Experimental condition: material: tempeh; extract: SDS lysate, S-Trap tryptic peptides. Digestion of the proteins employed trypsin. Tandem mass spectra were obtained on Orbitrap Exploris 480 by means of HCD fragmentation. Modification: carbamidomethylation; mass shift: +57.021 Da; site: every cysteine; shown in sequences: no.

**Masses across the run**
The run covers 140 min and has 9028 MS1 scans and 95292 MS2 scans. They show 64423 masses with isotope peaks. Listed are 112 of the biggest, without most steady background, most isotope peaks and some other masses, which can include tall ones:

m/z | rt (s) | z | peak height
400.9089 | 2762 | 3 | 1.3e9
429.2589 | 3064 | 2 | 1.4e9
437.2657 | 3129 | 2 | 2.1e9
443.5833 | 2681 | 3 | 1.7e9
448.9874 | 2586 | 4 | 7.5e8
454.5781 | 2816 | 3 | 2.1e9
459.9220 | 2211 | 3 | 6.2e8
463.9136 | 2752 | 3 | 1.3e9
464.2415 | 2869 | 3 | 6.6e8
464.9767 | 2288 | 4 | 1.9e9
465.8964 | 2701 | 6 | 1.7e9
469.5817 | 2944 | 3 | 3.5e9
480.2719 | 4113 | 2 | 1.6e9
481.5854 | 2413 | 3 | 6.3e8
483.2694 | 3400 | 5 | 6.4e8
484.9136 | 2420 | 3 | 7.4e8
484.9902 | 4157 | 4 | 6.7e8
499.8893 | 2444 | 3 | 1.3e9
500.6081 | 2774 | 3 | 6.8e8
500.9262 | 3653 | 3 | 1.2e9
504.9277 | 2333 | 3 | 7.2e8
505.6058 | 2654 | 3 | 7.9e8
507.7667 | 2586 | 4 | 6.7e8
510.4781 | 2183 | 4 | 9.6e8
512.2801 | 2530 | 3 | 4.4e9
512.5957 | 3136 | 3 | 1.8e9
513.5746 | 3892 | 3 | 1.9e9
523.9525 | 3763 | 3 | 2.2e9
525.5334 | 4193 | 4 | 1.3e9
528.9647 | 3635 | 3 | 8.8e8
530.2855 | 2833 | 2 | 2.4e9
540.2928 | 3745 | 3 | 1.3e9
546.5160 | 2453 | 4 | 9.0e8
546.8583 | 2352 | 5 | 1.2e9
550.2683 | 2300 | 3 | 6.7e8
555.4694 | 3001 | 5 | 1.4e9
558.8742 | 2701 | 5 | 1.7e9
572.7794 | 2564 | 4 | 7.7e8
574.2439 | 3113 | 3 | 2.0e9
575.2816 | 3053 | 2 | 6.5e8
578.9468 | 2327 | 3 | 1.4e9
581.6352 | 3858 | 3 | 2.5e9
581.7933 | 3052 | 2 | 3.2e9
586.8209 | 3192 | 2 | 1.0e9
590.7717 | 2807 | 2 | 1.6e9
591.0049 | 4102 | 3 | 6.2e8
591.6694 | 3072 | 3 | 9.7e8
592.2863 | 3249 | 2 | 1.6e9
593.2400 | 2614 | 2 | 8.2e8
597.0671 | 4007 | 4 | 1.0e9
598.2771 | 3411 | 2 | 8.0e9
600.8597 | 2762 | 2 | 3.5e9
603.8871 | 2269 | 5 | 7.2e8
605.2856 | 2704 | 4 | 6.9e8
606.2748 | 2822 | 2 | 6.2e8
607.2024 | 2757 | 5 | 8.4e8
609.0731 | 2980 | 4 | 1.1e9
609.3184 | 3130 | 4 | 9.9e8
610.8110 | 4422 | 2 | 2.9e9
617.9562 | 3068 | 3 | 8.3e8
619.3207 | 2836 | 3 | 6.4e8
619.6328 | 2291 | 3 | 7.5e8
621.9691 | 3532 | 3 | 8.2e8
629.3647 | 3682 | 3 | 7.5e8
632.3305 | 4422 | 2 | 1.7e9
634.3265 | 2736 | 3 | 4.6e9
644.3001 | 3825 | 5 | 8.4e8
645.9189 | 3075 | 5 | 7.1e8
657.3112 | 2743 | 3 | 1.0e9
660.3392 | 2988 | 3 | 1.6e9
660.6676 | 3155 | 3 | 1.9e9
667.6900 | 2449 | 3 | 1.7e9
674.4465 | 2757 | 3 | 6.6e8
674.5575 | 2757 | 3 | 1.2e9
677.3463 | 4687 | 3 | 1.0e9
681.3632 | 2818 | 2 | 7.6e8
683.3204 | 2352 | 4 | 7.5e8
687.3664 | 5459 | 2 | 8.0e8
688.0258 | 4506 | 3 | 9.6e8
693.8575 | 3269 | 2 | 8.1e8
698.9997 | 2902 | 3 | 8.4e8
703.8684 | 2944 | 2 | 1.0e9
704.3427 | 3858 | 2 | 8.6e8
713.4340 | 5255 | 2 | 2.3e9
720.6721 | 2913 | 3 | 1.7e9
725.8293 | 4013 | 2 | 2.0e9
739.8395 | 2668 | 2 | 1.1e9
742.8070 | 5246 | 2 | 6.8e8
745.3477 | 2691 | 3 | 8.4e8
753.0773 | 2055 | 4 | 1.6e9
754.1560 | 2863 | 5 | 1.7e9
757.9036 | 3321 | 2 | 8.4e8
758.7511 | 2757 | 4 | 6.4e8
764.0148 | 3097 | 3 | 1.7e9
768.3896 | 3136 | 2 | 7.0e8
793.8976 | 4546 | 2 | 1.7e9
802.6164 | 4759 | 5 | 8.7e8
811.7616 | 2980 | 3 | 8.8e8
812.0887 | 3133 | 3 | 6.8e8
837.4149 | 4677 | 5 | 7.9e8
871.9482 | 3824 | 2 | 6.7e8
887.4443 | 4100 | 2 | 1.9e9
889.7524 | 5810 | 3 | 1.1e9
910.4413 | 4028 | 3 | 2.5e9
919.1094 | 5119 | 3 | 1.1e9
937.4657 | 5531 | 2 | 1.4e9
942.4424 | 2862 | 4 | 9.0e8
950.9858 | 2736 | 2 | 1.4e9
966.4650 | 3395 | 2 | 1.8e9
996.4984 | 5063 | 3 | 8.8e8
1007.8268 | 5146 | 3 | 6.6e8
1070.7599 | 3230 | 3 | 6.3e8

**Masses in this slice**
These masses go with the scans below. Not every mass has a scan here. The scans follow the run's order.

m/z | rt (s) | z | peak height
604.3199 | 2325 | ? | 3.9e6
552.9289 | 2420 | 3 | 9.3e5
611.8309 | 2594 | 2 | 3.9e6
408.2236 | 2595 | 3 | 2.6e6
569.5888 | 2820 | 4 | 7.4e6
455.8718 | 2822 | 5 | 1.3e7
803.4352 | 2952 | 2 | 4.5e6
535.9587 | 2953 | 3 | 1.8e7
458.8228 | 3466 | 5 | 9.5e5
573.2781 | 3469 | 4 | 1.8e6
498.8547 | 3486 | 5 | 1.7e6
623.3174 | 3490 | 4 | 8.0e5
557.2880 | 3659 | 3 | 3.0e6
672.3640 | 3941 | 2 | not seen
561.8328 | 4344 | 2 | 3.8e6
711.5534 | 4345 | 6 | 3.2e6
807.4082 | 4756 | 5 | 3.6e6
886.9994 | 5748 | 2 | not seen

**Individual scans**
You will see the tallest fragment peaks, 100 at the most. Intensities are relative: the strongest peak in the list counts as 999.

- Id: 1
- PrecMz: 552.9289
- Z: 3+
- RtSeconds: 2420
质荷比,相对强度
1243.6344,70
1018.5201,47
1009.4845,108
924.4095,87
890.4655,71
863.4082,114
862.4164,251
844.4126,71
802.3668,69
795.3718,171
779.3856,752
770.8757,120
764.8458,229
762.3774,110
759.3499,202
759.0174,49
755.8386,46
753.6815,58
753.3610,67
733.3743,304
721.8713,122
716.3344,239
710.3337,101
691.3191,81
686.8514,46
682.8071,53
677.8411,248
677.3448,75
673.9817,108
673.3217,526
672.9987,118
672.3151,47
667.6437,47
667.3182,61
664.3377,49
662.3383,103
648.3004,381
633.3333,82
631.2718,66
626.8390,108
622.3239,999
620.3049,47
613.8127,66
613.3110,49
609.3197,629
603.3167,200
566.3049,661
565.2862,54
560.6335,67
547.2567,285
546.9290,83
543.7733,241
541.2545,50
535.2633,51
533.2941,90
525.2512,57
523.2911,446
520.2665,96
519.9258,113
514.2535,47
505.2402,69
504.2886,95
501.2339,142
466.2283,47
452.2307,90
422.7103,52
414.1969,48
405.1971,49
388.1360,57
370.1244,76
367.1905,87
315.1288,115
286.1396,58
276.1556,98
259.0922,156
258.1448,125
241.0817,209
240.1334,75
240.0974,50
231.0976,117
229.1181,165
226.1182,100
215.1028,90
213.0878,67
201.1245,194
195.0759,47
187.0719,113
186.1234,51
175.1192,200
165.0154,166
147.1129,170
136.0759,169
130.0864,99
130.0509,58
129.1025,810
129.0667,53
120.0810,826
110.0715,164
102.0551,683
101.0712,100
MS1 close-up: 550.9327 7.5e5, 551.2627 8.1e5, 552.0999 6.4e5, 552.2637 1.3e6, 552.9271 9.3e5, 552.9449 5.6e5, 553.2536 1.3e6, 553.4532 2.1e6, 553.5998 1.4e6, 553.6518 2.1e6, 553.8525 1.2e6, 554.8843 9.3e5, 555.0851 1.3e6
Likeliest peptide: KGEGEFFEAEKEEK (high)
Annotation: {"y1": 147.1129, "y2": 276.1556, "y3": 405.1971, "y4": 533.2941, "y5": 662.3383, "y6": 733.3743, "y6^2+": 367.1905, "y7": 862.4164, "y8": 1009.4845, "y13^2+": 764.8458, "b2": 186.1234, "b5": 501.2339, "b6": 648.3004, "b7": 795.3718, "b8": 924.4095, "b12^2+": 691.3191, "b13^2+": 755.8386, "y1-H2O": 129.1025, "y1-NH3": 130.0864, "y2-H2O": 258.1448, "y7-H2O": 844.4126, "y7-H2O^2+": 422.7103, "b6-NH3": 631.2718, "b12-NH3^2+": 682.8071, "a6": 620.3049, "precursor-H2O^3+": 546.9290, "precursor-NH3^3+": 547.2567, "imm E": 102.0551, "imm F": 120.0810}

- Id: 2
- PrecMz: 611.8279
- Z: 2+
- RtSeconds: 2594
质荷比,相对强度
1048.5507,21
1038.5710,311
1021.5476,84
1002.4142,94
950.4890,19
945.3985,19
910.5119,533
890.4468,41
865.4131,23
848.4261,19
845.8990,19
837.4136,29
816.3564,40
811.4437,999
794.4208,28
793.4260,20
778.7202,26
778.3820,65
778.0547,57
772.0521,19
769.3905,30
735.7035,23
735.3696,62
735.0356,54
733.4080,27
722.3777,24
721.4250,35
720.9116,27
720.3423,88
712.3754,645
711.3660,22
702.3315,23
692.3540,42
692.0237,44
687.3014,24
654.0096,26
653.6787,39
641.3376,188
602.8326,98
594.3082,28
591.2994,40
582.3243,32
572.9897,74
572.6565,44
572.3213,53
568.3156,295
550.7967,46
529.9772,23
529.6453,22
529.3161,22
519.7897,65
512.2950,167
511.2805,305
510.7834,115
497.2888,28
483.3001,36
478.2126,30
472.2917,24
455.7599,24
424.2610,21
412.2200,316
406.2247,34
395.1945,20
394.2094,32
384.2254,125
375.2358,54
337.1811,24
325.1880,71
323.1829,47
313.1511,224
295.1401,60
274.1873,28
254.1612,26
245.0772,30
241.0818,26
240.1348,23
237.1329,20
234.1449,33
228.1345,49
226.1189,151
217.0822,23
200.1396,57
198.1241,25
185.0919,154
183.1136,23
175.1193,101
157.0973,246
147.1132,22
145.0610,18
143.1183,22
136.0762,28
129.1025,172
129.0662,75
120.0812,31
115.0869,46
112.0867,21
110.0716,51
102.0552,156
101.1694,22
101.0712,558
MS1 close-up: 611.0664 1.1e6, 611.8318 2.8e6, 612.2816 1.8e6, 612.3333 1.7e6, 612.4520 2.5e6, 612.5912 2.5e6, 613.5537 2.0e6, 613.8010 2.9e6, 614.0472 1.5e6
Likeliest peptide: SPQVVAEHTVR (high)
Annotation: {"y1": 175.1193, "y2": 274.1873, "y3": 375.2358, "y4": 512.2950, "y5": 641.3376, "y6": 712.3754, "y7": 811.4437, "y7^2+": 406.2247, "y8": 910.5119, "y8^2+": 455.7599, "y9": 1038.5710, "y9^2+": 519.7897, "y10^2+": 568.3156, "b2": 185.0919, "b3": 313.1511, "b4": 412.2200, "b6": 582.3243, "b7": 711.3660, "b8": 848.4261, "b10": 1048.5507, "y7-H2O": 793.4260, "y7-NH3": 794.4208, "y9-NH3": 1021.5476, "y9-H2O^2+": 510.7834, "b3-H2O": 295.1401, "b4-H2O": 394.2094, "b4-NH3": 395.1945, "a2": 157.0973, "a4": 384.2254, "precursor-H2O^2+": 602.8326, "PQ-CO internal": 198.1241, "QV-CO internal": 200.1396, "PQ internal": 226.1189, "QV internal": 228.1345, "PQV internal": 325.1880, "imm Q": 101.0712, "imm E": 102.0552, "imm H": 110.0716, "imm R-NH3": 112.0867}

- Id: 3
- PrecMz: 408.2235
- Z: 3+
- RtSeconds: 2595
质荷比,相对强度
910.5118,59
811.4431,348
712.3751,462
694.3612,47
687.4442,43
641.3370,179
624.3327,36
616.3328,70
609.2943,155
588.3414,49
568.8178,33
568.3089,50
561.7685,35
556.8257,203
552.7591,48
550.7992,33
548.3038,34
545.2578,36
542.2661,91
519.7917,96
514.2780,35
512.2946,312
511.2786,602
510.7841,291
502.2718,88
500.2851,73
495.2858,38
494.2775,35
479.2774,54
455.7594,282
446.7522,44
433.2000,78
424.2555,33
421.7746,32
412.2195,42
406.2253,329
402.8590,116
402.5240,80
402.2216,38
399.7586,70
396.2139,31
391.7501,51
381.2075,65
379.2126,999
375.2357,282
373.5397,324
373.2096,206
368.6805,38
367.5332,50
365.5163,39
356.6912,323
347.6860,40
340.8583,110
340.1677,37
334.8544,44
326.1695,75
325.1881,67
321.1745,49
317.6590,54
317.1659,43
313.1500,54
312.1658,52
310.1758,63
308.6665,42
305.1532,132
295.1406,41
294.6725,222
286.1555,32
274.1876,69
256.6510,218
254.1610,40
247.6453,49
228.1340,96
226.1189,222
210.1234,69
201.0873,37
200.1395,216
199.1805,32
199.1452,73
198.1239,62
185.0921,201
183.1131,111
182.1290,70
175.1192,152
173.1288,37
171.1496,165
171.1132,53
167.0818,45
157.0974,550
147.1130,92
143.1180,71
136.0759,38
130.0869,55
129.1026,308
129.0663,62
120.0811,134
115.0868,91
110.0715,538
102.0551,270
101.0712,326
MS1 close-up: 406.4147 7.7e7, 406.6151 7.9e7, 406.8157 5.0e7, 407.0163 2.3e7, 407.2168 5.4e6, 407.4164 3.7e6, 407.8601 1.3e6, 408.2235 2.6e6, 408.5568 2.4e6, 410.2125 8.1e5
Same neutral mass as scan 2, in a different charge state and at about the same time. Shared peaks include scan 2's y4, y5, y6, y7, y7^2+, y8, y8^2+ and y9^2+.
Likeliest peptide: SPQVVAEHTVR (high)
Annotation: {"y1": 175.1192, "y2": 274.1876, "y3": 375.2357, "y4": 512.2946, "y4^2+": 256.6510, "y5": 641.3370, "y5^2+": 321.1745, "y6": 712.3751, "y6^2+": 356.6912, "y7": 811.4431, "y7^2+": 406.2253, "y8": 910.5118, "y8^2+": 455.7594, "y9^2+": 519.7917, "y10^3+": 379.2126, "b2": 185.0921, "b3": 313.1500, "b4": 412.2195, "y4-H2O^2+": 247.6453, "y5-H2O^2+": 312.1658, "y6-H2O": 694.3612, "y6-H2O^2+": 347.6860, "y8-H2O^2+": 446.7522, "y9-H2O^2+": 510.7841, "b2-H2O": 167.0818, "b3-H2O": 295.1406, "a2": 157.0974, "precursor-H2O^3+": 402.2216, "VA-CO internal": 143.1180, "VA internal": 171.1132, "VV-CO internal": 171.1496, "PQ-CO internal": 198.1239, "VV internal": 199.1452, "QV-CO internal": 200.1395, "AE internal": 201.0873, "PQ internal": 226.1189, "QV internal": 228.1340, "PQV internal": 325.1881, "PQVV internal": 424.2555, "PQVVAE internal": 624.3327, "imm Q": 101.0712, "imm E": 102.0551, "imm H": 110.0715}

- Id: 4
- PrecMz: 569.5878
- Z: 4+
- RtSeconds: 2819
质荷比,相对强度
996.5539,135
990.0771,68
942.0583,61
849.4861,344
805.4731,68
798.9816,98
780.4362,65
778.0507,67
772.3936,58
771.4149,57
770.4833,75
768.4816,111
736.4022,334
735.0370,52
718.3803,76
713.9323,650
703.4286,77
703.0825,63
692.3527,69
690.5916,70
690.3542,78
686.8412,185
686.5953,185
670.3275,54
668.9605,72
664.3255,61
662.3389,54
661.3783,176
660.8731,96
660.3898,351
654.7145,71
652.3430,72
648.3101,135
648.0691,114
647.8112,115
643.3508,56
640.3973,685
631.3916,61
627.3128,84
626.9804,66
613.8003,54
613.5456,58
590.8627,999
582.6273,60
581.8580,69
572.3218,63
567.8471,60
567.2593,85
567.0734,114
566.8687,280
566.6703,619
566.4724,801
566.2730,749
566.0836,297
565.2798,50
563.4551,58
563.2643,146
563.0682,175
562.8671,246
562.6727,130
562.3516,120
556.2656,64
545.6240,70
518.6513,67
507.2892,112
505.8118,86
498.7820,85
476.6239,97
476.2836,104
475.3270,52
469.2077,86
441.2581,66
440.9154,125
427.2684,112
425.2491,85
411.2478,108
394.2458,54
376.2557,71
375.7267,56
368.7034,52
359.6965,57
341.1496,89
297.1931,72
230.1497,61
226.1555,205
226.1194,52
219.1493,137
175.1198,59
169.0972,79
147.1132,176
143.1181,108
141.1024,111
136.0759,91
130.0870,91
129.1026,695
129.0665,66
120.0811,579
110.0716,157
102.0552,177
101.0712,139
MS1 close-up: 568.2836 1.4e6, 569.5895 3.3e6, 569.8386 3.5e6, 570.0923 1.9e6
Likeliest peptide: APKPPSTGLFVGLNKGHVVTKK (high)
Annotation: {"y1": 147.1132, "y3": 376.2557, "y4": 475.3270, "y7": 768.4816, "y9^2+": 505.8118, "y10^2+": 562.3516, "y11^2+": 590.8627, "y12^2+": 640.3973, "y12^3+": 427.2684, "y13^2+": 713.9323, "y13^3+": 476.2836, "y14^2+": 770.4833, "y15^2+": 798.9816, "y16^3+": 566.6703, "y19^2+": 990.0771, "y19^3+": 660.3898, "y20^3+": 703.0825, "b2": 169.0972, "b3": 297.1931, "b4": 394.2458, "b8": 736.4022, "b8^2+": 368.7034, "b9": 849.4861, "b9^2+": 425.2491, "b10": 996.5539, "b10^2+": 498.7820, "y1-H2O": 129.1026, "y1-NH3": 130.0870, "y11-H2O^2+": 581.8580, "y12-H2O^2+": 631.3916, "b8-H2O": 718.3803, "b8-H2O^2+": 359.6965, "a2": 141.1024, "PK internal": 226.1555, "TK internal": 230.1497, "imm H": 110.0716, "imm F": 120.0811}

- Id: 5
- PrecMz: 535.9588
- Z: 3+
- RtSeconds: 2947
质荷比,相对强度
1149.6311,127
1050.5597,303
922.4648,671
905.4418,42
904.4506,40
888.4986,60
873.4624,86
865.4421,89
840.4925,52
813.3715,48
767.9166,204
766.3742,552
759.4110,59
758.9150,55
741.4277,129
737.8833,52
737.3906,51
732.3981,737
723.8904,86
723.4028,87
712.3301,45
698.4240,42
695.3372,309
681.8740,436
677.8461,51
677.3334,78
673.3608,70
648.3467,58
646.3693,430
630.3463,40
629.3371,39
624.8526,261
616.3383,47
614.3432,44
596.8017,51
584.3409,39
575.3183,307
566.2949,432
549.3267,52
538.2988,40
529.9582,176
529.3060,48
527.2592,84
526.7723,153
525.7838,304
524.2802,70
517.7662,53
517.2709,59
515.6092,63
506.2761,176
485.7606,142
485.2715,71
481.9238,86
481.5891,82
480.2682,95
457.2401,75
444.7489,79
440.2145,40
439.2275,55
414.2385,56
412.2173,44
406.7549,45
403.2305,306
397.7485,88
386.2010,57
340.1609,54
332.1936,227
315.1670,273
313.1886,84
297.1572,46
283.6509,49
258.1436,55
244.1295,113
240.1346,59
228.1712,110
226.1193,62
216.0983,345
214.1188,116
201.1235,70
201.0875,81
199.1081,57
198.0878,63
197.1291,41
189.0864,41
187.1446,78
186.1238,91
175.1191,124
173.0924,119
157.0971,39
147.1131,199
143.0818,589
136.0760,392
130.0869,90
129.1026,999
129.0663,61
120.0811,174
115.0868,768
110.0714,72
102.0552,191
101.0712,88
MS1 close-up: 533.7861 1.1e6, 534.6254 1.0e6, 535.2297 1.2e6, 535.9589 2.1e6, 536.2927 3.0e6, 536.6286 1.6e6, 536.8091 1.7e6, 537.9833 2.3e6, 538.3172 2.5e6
Likeliest peptide: AATNVVKGVAEYAGQK (high)
Annotation: {"y1": 147.1131, "y3": 332.1936, "y4": 403.2305, "y5": 566.2949, "y5^2+": 283.6509, "y6": 695.3372, "y7": 766.3742, "y8": 865.4421, "y9": 922.4648, "y10": 1050.5597, "y10^2+": 525.7838, "y11": 1149.6311, "y11^2+": 575.3183, "y12^2+": 624.8526, "y13^2+": 681.8740, "y14^2+": 732.3981, "y15^2+": 767.9166, "b2": 143.0818, "b3": 244.1295, "b5": 457.2401, "b8": 741.4277, "b9": 840.4925, "y1-H2O": 129.1026, "y1-NH3": 130.0869, "y2-NH3": 258.1436, "y3-NH3": 315.1670, "y4-NH3": 386.2010, "y6-H2O": 677.3334, "y9-H2O": 904.4506, "y9-NH3": 905.4418, "y10-NH3^2+": 517.2709, "y12-NH3^2+": 616.3383, "y13-NH3^2+": 673.3608, "y14-NH3^2+": 723.8904, "y15-H2O^2+": 758.9150, "b3-H2O": 226.1193, "b4-H2O": 340.1609, "b5-H2O": 439.2275, "b5-NH3": 440.2145, "b6-H2O": 538.2988, "a2": 115.0868, "precursor-H2O^3+": 529.9582, "AG internal": 129.0663, "GV internal": 157.0971, "AT internal": 173.0924, "KG internal": 186.1238, "TN-H2O internal": 198.0878, "AE internal": 201.0875, "NV internal": 214.1188, "TN internal": 216.0983, "VK internal": 228.1712, "NVV internal": 313.1886, "TNVV internal": 414.2385, "imm Q": 101.0712, "imm E": 102.0552, "imm Y": 136.0760, "y15-H2O^2+ isotope": 759.4110}

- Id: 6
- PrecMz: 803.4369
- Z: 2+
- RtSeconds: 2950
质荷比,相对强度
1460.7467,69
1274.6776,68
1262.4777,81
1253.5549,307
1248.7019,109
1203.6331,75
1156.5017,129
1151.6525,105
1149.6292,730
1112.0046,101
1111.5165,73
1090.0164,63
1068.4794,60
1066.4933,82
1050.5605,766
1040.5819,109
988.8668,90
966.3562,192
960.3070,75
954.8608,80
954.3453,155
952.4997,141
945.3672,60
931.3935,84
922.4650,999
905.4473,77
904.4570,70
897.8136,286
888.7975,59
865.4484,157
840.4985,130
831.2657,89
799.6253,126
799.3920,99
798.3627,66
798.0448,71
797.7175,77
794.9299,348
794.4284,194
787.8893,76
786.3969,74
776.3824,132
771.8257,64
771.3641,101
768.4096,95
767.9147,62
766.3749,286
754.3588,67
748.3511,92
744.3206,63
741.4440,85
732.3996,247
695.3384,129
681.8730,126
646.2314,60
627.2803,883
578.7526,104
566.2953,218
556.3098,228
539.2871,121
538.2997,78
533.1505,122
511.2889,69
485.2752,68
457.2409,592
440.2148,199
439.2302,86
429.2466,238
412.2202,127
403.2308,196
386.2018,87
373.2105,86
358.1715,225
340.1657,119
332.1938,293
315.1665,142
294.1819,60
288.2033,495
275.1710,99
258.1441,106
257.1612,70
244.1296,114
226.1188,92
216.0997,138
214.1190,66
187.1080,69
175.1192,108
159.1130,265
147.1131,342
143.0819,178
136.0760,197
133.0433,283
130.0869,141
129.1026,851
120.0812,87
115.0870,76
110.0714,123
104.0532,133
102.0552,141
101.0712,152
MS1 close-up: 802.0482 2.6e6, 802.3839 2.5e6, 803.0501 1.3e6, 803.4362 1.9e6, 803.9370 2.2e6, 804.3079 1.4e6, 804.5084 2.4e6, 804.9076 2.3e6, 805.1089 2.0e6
The same neutral mass as scan 5, in a different charge state and at about the same time. Shared peaks include scan 5's y7, y8, y9, y10, y11, y13^2+, y14^2+ and y15^2+.
Likeliest peptide: AATNVVKGVAEYAGQK (high)
Annotation: {"y1": 147.1131, "y2": 275.1710, "y3": 332.1938, "y4": 403.2308, "y5": 566.2953, "y6": 695.3384, "y7": 766.3749, "y8": 865.4484, "y9": 922.4650, "y10": 1050.5605, "y11": 1149.6292, "y12": 1248.7019, "y13^2+": 681.8730, "y14^2+": 732.3996, "y15^2+": 767.9147, "b2": 143.0819, "b3": 244.1296, "b4": 358.1715, "b5": 457.2409, "b6": 556.3098, "b9": 840.4985, "b11": 1040.5819, "b12": 1203.6331, "b13": 1274.6776, "y1-H2O": 129.1026, "y1-NH3": 130.0869, "y2-H2O": 257.1612, "y2-NH3": 258.1441, "y3-NH3": 315.1665, "y4-NH3": 386.2018, "y9-H2O": 904.4570, "y9-NH3": 905.4473, "b3-H2O": 226.1188, "b4-H2O": 340.1657, "b5-H2O": 439.2302, "b5-NH3": 440.2148, "b6-H2O": 538.2997, "b6-NH3": 539.2871, "a2": 115.0870, "a5": 429.2466, "precursor-H2O^2+": 794.4284, "precursor-NH3^2+": 794.9299, "NV internal": 214.1190, "TN internal": 216.0997, "imm Q": 101.0712, "imm E": 102.0552, "imm Y": 136.0760, "y15^2+ isotope": 768.4096}

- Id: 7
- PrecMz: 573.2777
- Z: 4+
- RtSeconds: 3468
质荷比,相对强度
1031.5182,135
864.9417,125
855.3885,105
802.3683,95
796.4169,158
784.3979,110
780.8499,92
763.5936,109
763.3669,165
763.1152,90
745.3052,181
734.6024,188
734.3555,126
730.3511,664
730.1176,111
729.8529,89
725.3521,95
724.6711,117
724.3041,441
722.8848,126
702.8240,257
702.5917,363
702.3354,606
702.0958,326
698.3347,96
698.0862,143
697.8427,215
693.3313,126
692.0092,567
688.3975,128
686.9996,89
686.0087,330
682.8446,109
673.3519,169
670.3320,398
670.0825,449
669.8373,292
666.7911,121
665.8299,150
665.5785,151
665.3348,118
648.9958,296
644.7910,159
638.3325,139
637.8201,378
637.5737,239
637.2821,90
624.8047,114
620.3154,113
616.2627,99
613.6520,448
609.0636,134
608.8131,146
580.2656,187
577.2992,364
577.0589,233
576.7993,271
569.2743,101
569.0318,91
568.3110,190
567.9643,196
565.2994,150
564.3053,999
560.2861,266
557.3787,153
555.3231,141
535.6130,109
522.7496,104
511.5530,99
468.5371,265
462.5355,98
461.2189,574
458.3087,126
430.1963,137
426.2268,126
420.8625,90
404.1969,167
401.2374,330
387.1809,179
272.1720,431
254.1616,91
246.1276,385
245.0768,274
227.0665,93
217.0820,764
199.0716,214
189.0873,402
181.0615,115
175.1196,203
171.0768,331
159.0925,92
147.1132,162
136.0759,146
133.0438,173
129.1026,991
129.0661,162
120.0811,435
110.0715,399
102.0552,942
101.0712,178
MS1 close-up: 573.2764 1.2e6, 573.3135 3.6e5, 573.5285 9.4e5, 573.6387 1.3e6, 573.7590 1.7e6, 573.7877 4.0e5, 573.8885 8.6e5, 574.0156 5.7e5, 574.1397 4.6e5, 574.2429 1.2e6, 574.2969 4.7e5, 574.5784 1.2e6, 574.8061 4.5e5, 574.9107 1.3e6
Likeliest peptide: TDESEHFVWKDDIKVPCGK (high)
Annotation: {"y1": 147.1132, "y4": 461.2189, "y5": 560.2861, "y7^2+": 401.2374, "y9": 1031.5182, "y11^2+": 673.3519, "y12^2+": 722.8848, "y13^2+": 796.4169, "y14^2+": 864.9417, "y16^3+": 648.9958, "y17^3+": 692.0092, "y18^3+": 730.3511, "b2": 217.0820, "y1-H2O": 129.1026, "b2-H2O": 199.0716, "a2": 189.0873, "imm E": 102.0552, "imm H": 110.0715, "imm F": 120.0811, "imm C(cam)": 133.0438, "imm W": 159.0925}

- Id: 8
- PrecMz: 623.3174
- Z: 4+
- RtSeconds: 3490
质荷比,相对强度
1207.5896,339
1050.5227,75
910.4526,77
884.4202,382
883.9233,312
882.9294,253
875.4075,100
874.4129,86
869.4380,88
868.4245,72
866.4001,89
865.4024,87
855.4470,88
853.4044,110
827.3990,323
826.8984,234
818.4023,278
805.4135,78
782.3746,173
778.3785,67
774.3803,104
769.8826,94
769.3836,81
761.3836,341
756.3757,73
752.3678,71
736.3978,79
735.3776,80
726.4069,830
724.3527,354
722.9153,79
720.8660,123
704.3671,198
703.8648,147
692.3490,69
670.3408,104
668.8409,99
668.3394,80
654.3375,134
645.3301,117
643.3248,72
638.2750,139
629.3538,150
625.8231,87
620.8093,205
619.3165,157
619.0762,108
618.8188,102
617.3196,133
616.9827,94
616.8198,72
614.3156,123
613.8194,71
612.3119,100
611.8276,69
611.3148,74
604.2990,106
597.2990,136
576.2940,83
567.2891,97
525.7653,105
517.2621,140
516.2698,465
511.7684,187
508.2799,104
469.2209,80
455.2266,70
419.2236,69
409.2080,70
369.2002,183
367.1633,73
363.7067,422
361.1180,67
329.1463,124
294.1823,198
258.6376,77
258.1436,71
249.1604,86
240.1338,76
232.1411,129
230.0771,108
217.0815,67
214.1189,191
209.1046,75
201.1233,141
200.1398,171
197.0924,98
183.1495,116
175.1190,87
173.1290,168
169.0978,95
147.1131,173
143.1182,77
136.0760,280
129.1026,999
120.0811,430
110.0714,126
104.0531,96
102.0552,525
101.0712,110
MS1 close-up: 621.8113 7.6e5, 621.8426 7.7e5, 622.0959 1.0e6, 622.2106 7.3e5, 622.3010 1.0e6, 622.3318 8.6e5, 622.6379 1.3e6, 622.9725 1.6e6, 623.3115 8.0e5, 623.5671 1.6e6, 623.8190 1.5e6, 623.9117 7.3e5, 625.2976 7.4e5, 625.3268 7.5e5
Likeliest peptide: SGTRN[+0.9840]KEYLTVGVDNEPIFHGR (fairly high)
Annotation: {"y1": 175.1190, "y2": 232.1411, "y3": 369.2002, "y4": 516.2698, "y4^2+": 258.6376, "y5": 629.3538, "y6": 726.4069, "y6^2+": 363.7067, "y7": 855.4470, "y11^2+": 620.8093, "y12^2+": 670.3408, "y13^2+": 720.8660, "b6": 645.3301, "b7": 774.3803, "b8^2+": 469.2209, "b9": 1050.5227, "b9^2+": 525.7653, "b10^2+": 576.2940, "b11^2+": 625.8231, "b12^2+": 654.3375, "b13^2+": 703.8648, "b14^2+": 761.3836, "b15^2+": 818.4023, "b16^2+": 882.9294, "y7-H2O^2+": 419.2236, "b10-H2O^2+": 567.2891, "b11-H2O^2+": 616.8198, "b14-H2O^2+": 752.3678, "b16-NH3^2+": 874.4129, "precursor-H2O^4+": 618.8188, "TVG-H2O internal": 240.1338, "TVG internal": 258.1436, "VDN internal": 329.1463, "imm E": 102.0552, "imm H": 110.0714, "imm F": 120.0811, "imm Y": 136.0760, "b13^2+ isotope": 704.3671}

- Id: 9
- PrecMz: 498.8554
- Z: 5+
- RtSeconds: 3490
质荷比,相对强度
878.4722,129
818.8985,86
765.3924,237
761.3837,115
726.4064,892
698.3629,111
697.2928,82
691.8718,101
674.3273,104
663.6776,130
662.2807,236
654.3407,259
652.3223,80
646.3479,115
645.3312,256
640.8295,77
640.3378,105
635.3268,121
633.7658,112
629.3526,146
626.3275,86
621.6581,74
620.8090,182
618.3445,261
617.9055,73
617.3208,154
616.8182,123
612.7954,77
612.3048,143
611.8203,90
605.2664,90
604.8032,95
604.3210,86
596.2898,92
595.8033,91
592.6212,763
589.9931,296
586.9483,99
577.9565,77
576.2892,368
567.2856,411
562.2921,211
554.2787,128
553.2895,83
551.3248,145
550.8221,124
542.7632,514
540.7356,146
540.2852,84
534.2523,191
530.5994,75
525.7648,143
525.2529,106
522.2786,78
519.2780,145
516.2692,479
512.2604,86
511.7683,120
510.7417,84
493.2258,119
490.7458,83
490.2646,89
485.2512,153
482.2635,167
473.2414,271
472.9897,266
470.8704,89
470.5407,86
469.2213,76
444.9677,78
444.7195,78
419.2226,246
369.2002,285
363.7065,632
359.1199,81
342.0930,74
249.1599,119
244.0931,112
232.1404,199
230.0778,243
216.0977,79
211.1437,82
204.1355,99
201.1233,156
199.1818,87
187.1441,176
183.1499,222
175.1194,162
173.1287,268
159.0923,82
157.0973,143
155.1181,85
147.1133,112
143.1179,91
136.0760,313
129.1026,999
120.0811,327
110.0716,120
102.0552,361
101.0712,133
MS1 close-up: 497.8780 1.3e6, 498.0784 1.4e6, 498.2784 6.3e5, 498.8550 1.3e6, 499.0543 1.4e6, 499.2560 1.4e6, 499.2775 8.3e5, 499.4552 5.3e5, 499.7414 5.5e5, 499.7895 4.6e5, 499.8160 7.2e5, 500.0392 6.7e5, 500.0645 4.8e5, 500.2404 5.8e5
The same neutral mass as scan 8, at another charge and at about the same time. Shared peaks include scan 8's y1, y2, y3, y4, y5, y6, y6^2+ and y11^2+.
Likeliest peptide: SGTRN[+0.9840]KEYLTVGVDNEPIFHGR (fairly high)
Annotation: {"y1": 175.1194, "y2": 232.1404, "y3": 369.2002, "y4": 516.2692, "y5": 629.3526, "y6": 726.4064, "y6^2+": 363.7065, "y8^2+": 485.2512, "y9^2+": 542.7632, "y11^2+": 620.8090, "b6": 645.3312, "b8^2+": 469.2213, "b9^2+": 525.7648, "b10^2+": 576.2892, "b12^2+": 654.3407, "b14^2+": 761.3837, "y7-H2O^2+": 419.2226, "y9-NH3^2+": 534.2523, "b10-H2O^2+": 567.2856, "b11-H2O^2+": 616.8182, "DNE internal": 359.1199, "imm E": 102.0552, "imm H": 110.0716, "imm F": 120.0811, "imm Y": 136.0760, "b11-H2O^2+ isotope": 617.3208}

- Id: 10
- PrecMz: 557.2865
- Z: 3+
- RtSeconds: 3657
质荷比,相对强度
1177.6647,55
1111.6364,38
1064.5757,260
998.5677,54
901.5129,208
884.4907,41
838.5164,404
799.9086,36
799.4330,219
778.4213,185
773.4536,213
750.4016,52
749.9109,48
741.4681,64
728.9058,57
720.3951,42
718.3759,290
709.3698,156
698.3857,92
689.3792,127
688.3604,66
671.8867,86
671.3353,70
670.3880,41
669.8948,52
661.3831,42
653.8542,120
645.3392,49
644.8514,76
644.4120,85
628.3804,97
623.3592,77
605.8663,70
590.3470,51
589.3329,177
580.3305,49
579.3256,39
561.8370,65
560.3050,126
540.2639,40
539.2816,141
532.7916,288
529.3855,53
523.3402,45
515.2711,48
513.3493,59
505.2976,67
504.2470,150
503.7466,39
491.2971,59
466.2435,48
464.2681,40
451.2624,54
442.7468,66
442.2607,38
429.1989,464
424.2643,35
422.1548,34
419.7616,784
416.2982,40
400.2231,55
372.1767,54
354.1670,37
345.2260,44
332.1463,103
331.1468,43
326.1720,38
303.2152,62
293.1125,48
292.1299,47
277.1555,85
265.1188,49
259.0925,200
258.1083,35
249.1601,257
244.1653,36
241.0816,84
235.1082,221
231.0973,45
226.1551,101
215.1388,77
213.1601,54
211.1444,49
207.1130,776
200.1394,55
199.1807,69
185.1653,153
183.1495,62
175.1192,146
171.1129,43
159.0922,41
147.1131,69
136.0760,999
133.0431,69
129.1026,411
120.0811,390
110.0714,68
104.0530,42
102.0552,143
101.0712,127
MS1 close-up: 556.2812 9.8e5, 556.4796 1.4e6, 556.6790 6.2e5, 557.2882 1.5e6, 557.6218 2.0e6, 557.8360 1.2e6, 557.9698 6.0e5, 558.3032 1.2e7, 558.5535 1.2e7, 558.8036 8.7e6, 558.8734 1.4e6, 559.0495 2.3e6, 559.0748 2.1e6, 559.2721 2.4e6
Likeliest peptide: AYEEIYQEDLIKR (high)
Annotation: {"y1": 175.1192, "y2": 303.2152, "y3": 416.2982, "y4": 529.3855, "y5": 644.4120, "y6": 773.4536, "y7": 901.5129, "y7^2+": 451.2624, "y8": 1064.5757, "y8^2+": 532.7916, "y9": 1177.6647, "y9^2+": 589.3329, "y10^2+": 653.8542, "y11^2+": 718.3759, "y12^2+": 799.9086, "b2": 235.1082, "y3-NH3^2+": 200.1394, "y7-NH3": 884.4907, "y7-NH3^2+": 442.7468, "y9-H2O^2+": 580.3305, "y10-H2O^2+": 644.8514, "y10-NH3^2+": 645.3392, "y11-H2O^2+": 709.3698, "a2": 207.1130, "EEI-H2O internal": 354.1670, "EEI internal": 372.1767, "YEE internal": 422.1548, "imm Q": 101.0712, "imm E": 102.0552, "imm Y": 136.0760}

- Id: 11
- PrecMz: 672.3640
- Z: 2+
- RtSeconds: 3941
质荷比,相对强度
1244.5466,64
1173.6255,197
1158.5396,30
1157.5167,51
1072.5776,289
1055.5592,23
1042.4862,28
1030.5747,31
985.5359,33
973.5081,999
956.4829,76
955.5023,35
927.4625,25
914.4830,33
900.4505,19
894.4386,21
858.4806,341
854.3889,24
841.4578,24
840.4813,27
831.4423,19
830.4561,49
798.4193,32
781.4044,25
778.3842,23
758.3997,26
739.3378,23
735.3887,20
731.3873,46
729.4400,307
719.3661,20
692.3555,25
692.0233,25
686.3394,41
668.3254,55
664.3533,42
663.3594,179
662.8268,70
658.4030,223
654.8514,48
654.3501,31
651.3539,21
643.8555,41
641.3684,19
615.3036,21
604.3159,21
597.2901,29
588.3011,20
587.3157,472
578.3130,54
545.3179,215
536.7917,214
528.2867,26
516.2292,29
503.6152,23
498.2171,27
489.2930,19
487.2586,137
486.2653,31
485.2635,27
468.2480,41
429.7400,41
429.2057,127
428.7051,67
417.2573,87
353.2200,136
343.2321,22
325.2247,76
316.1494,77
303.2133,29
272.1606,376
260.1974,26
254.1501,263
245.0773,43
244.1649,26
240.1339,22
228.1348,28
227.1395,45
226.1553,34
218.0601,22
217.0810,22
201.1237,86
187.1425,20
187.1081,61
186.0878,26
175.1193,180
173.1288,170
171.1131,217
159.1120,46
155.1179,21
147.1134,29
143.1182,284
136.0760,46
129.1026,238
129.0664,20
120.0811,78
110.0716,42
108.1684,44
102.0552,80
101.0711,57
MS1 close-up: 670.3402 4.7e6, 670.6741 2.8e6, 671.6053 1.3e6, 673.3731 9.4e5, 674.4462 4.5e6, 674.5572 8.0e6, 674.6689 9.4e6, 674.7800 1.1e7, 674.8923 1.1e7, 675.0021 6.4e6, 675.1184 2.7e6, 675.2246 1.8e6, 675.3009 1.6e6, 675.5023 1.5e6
Likeliest peptide: GLTVDEAIQNKR (fairly high)
Annotation: {"y1": 175.1193, "y2": 303.2133, "y3": 417.2573, "y4": 545.3179, "y5": 658.4030, "y6": 729.4400, "y7": 858.4806, "y7^2+": 429.7400, "y8": 973.5081, "y8^2+": 487.2586, "y9": 1072.5776, "y9^2+": 536.7917, "y10": 1173.6255, "y10^2+": 587.3157, "y11^2+": 643.8555, "b2": 171.1131, "b3": 272.1606, "b6": 615.3036, "b7": 686.3394, "y4-NH3": 528.2867, "y5-NH3": 641.3684, "y7-H2O": 840.4813, "y7-NH3": 841.4578, "y8-H2O": 955.5023, "y8-NH3": 956.4829, "y9-NH3": 1055.5592, "y10-H2O^2+": 578.3130, "b3-H2O": 254.1501, "b4-H2O": 353.2200, "b5-H2O": 468.2480, "b6-H2O": 597.2901, "b7-H2O": 668.3254, "b8-H2O": 781.4044, "a2": 143.1182, "a3": 244.1649, "precursor-H2O^2+": 663.3594, "TV-CO internal": 173.1288, "TV internal": 201.1237, "DE-CO internal": 217.0810, "DE internal": 245.0773, "TVD internal": 316.1494, "imm Q": 101.0711, "imm E": 102.0552}

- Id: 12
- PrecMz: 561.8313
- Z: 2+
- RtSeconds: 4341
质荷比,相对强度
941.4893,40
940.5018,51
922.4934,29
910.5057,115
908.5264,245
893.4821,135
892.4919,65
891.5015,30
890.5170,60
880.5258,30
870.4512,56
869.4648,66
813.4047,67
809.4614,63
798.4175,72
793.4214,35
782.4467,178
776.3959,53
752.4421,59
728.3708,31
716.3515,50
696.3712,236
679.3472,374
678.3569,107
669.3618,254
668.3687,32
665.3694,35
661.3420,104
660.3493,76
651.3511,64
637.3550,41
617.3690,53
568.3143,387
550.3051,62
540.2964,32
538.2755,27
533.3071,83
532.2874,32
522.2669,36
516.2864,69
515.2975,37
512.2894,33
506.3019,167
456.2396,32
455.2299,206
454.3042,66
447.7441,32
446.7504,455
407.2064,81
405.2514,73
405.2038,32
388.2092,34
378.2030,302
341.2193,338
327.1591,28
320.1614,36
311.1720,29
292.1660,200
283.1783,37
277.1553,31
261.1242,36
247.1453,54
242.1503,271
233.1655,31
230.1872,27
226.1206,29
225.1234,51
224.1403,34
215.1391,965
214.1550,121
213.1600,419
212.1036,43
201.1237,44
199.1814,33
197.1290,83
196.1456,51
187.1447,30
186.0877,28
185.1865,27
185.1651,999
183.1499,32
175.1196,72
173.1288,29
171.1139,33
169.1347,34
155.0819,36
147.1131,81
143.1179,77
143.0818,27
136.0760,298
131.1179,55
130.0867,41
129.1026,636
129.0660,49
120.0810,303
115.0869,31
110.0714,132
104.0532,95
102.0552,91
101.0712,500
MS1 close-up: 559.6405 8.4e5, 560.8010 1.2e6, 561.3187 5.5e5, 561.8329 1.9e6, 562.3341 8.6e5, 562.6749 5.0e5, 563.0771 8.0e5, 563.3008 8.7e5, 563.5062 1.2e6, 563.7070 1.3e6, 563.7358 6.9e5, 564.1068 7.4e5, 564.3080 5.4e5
Likeliest peptide: VLQLYKYPV (high)
Annotation: {"y2": 215.1391, "y3": 378.2030, "y4": 506.3019, "y5": 669.3618, "y6": 782.4467, "y7": 910.5057, "b2": 213.1600, "b3": 341.2193, "b4": 454.3042, "b5": 617.3690, "b7": 908.5264, "y2-H2O": 197.1290, "y7-NH3": 893.4821, "b7-H2O": 890.5170, "b7-NH3": 891.5015, "a2": 185.1651, "a7": 880.5258, "LYK internal": 405.2514, "YKY internal": 455.2299, "QLYK internal": 533.3071, "LYKY internal": 568.3143, "imm Q": 101.0712, "imm Y": 136.0760}

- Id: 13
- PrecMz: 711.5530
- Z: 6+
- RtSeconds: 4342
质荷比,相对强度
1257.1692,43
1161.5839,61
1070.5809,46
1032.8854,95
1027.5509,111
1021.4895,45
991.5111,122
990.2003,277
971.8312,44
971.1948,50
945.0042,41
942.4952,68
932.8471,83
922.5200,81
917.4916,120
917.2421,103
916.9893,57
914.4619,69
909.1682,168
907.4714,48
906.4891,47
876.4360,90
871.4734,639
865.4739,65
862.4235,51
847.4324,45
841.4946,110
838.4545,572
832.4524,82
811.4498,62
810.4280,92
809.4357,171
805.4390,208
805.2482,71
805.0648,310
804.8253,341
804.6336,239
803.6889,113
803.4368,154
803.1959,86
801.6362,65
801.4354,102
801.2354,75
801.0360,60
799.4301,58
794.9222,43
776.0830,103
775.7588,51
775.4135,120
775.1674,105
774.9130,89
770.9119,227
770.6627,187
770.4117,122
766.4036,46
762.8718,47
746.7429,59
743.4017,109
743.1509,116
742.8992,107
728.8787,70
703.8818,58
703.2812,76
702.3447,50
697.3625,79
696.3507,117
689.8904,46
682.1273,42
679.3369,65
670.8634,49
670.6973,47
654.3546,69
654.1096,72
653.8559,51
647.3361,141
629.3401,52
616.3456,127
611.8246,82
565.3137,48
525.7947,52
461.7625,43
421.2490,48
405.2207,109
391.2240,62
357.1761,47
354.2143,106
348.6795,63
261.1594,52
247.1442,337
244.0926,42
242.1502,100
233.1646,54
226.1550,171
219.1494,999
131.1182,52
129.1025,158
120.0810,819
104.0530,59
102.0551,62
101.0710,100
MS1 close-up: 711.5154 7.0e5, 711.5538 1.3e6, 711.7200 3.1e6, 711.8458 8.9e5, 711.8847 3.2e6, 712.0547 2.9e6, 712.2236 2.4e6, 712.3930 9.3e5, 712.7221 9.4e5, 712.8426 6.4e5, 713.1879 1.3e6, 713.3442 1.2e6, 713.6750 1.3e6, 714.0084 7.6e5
Likeliest peptide: FVPKQPNMILQGDAIVTSSGKLQLNKVDENGTPKPSSLGR (fairly high)
Annotation: {"y6": 616.3456, "y8": 841.4946, "y8^2+": 421.2490, "y13^2+": 679.3369, "y14^2+": 728.8787, "y17^2+": 906.4891, "y21^3+": 746.7429, "y24^2+": 1257.1692, "y24^3+": 838.4545, "y25^3+": 871.4734, "y26^3+": 909.1682, "y27^3+": 932.8471, "y28^3+": 971.1948, "y29^3+": 990.2003, "y30^3+": 1032.8854, "y31^3+": 1070.5809, "y37^6+": 654.3546, "b2": 247.1442, "b7": 811.4498, "b8": 942.4952, "b14^2+": 770.4117, "b22^3+": 775.7588, "a2": 219.1494, "PK internal": 226.1550, "LQ internal": 242.1502, "EN internal": 244.0926, "PKQ internal": 354.2143, "GDAI internal": 357.1761, "PKQPN internal": 565.3137, "PKQPNM internal": 696.3507, "imm Q": 101.0710, "imm E": 102.0551, "imm M": 104.0530, "imm F": 120.0810, "b14^2+ isotope": 770.9119}

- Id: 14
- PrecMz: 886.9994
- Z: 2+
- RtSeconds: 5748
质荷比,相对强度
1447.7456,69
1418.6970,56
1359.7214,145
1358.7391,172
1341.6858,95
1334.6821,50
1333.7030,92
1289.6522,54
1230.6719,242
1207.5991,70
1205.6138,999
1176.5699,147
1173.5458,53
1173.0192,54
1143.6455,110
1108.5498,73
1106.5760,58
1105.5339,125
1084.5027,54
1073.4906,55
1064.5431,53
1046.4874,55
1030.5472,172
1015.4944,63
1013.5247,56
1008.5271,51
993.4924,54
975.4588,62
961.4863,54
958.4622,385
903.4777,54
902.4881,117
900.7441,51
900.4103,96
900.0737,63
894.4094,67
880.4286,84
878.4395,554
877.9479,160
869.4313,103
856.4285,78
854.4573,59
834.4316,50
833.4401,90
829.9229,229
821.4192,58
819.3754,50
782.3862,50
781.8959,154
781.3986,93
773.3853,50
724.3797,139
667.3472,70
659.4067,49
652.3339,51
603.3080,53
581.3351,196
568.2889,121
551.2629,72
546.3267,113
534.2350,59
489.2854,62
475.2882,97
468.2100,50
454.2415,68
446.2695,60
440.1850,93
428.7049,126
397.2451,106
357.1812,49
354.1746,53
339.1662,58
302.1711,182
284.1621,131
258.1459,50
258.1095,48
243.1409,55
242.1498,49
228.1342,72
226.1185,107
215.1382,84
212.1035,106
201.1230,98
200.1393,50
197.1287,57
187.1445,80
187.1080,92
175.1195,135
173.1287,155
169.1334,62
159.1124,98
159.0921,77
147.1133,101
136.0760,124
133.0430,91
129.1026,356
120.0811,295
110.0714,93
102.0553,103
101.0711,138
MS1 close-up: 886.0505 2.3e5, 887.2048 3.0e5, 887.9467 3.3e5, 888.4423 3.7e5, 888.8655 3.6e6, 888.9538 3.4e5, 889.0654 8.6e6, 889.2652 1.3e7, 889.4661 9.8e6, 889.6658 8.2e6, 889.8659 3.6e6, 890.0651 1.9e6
Likeliest peptide: SITIQSLQNEIASLQK (fairly high)
Annotation: {"y1": 147.1133, "y4": 475.2882, "y5": 546.3267, "y6": 659.4067, "y8": 902.4881, "y9": 1030.5472, "y10": 1143.6455, "y11": 1230.6719, "y12": 1358.7391, "b2": 201.1230, "b3": 302.1711, "y1-H2O": 129.1026, "y2-NH3": 258.1459, "y9-NH3": 1013.5247, "y12-NH3": 1341.6858, "b3-H2O": 284.1621, "b4-H2O": 397.2451, "b8-NH3": 854.4573, "a2": 173.1287, "imm Q": 101.0711, "imm E": 102.0553}

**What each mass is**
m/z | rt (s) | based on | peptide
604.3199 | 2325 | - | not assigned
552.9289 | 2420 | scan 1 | KGEGEFFEAEKEEK
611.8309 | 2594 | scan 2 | SPQVVAEHTVR
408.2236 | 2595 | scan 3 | SPQVVAEHTVR
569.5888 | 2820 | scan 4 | APKPPSTGLFVGLNKGHVVTKK
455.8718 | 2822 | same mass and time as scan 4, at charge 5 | APKPPSTGLFVGLNKGHVVTKK
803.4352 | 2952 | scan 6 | AATNVVKGVAEYAGQK
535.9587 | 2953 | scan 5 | AATNVVKGVAEYAGQK
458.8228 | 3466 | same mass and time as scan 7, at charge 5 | TDESEHFVWKDDIKVPCGK
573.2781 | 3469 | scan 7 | TDESEHFVWKDDIKVPCGK
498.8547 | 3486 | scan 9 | SGTRN[+0.9840]KEYLTVGVDNEPIFHGR
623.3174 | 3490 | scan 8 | SGTRN[+0.9840]KEYLTVGVDNEPIFHGR
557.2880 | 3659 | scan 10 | AYEEIYQEDLIKR
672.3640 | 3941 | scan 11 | GLTVDEAIQNKR
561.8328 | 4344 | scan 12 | VLQLYKYPV
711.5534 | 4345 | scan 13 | FVPKQPNMILQGDAIVTSSGKLQLNKVDENGTPKPSSLGR
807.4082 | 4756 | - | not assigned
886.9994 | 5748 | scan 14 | SITIQSLQNEIASLQK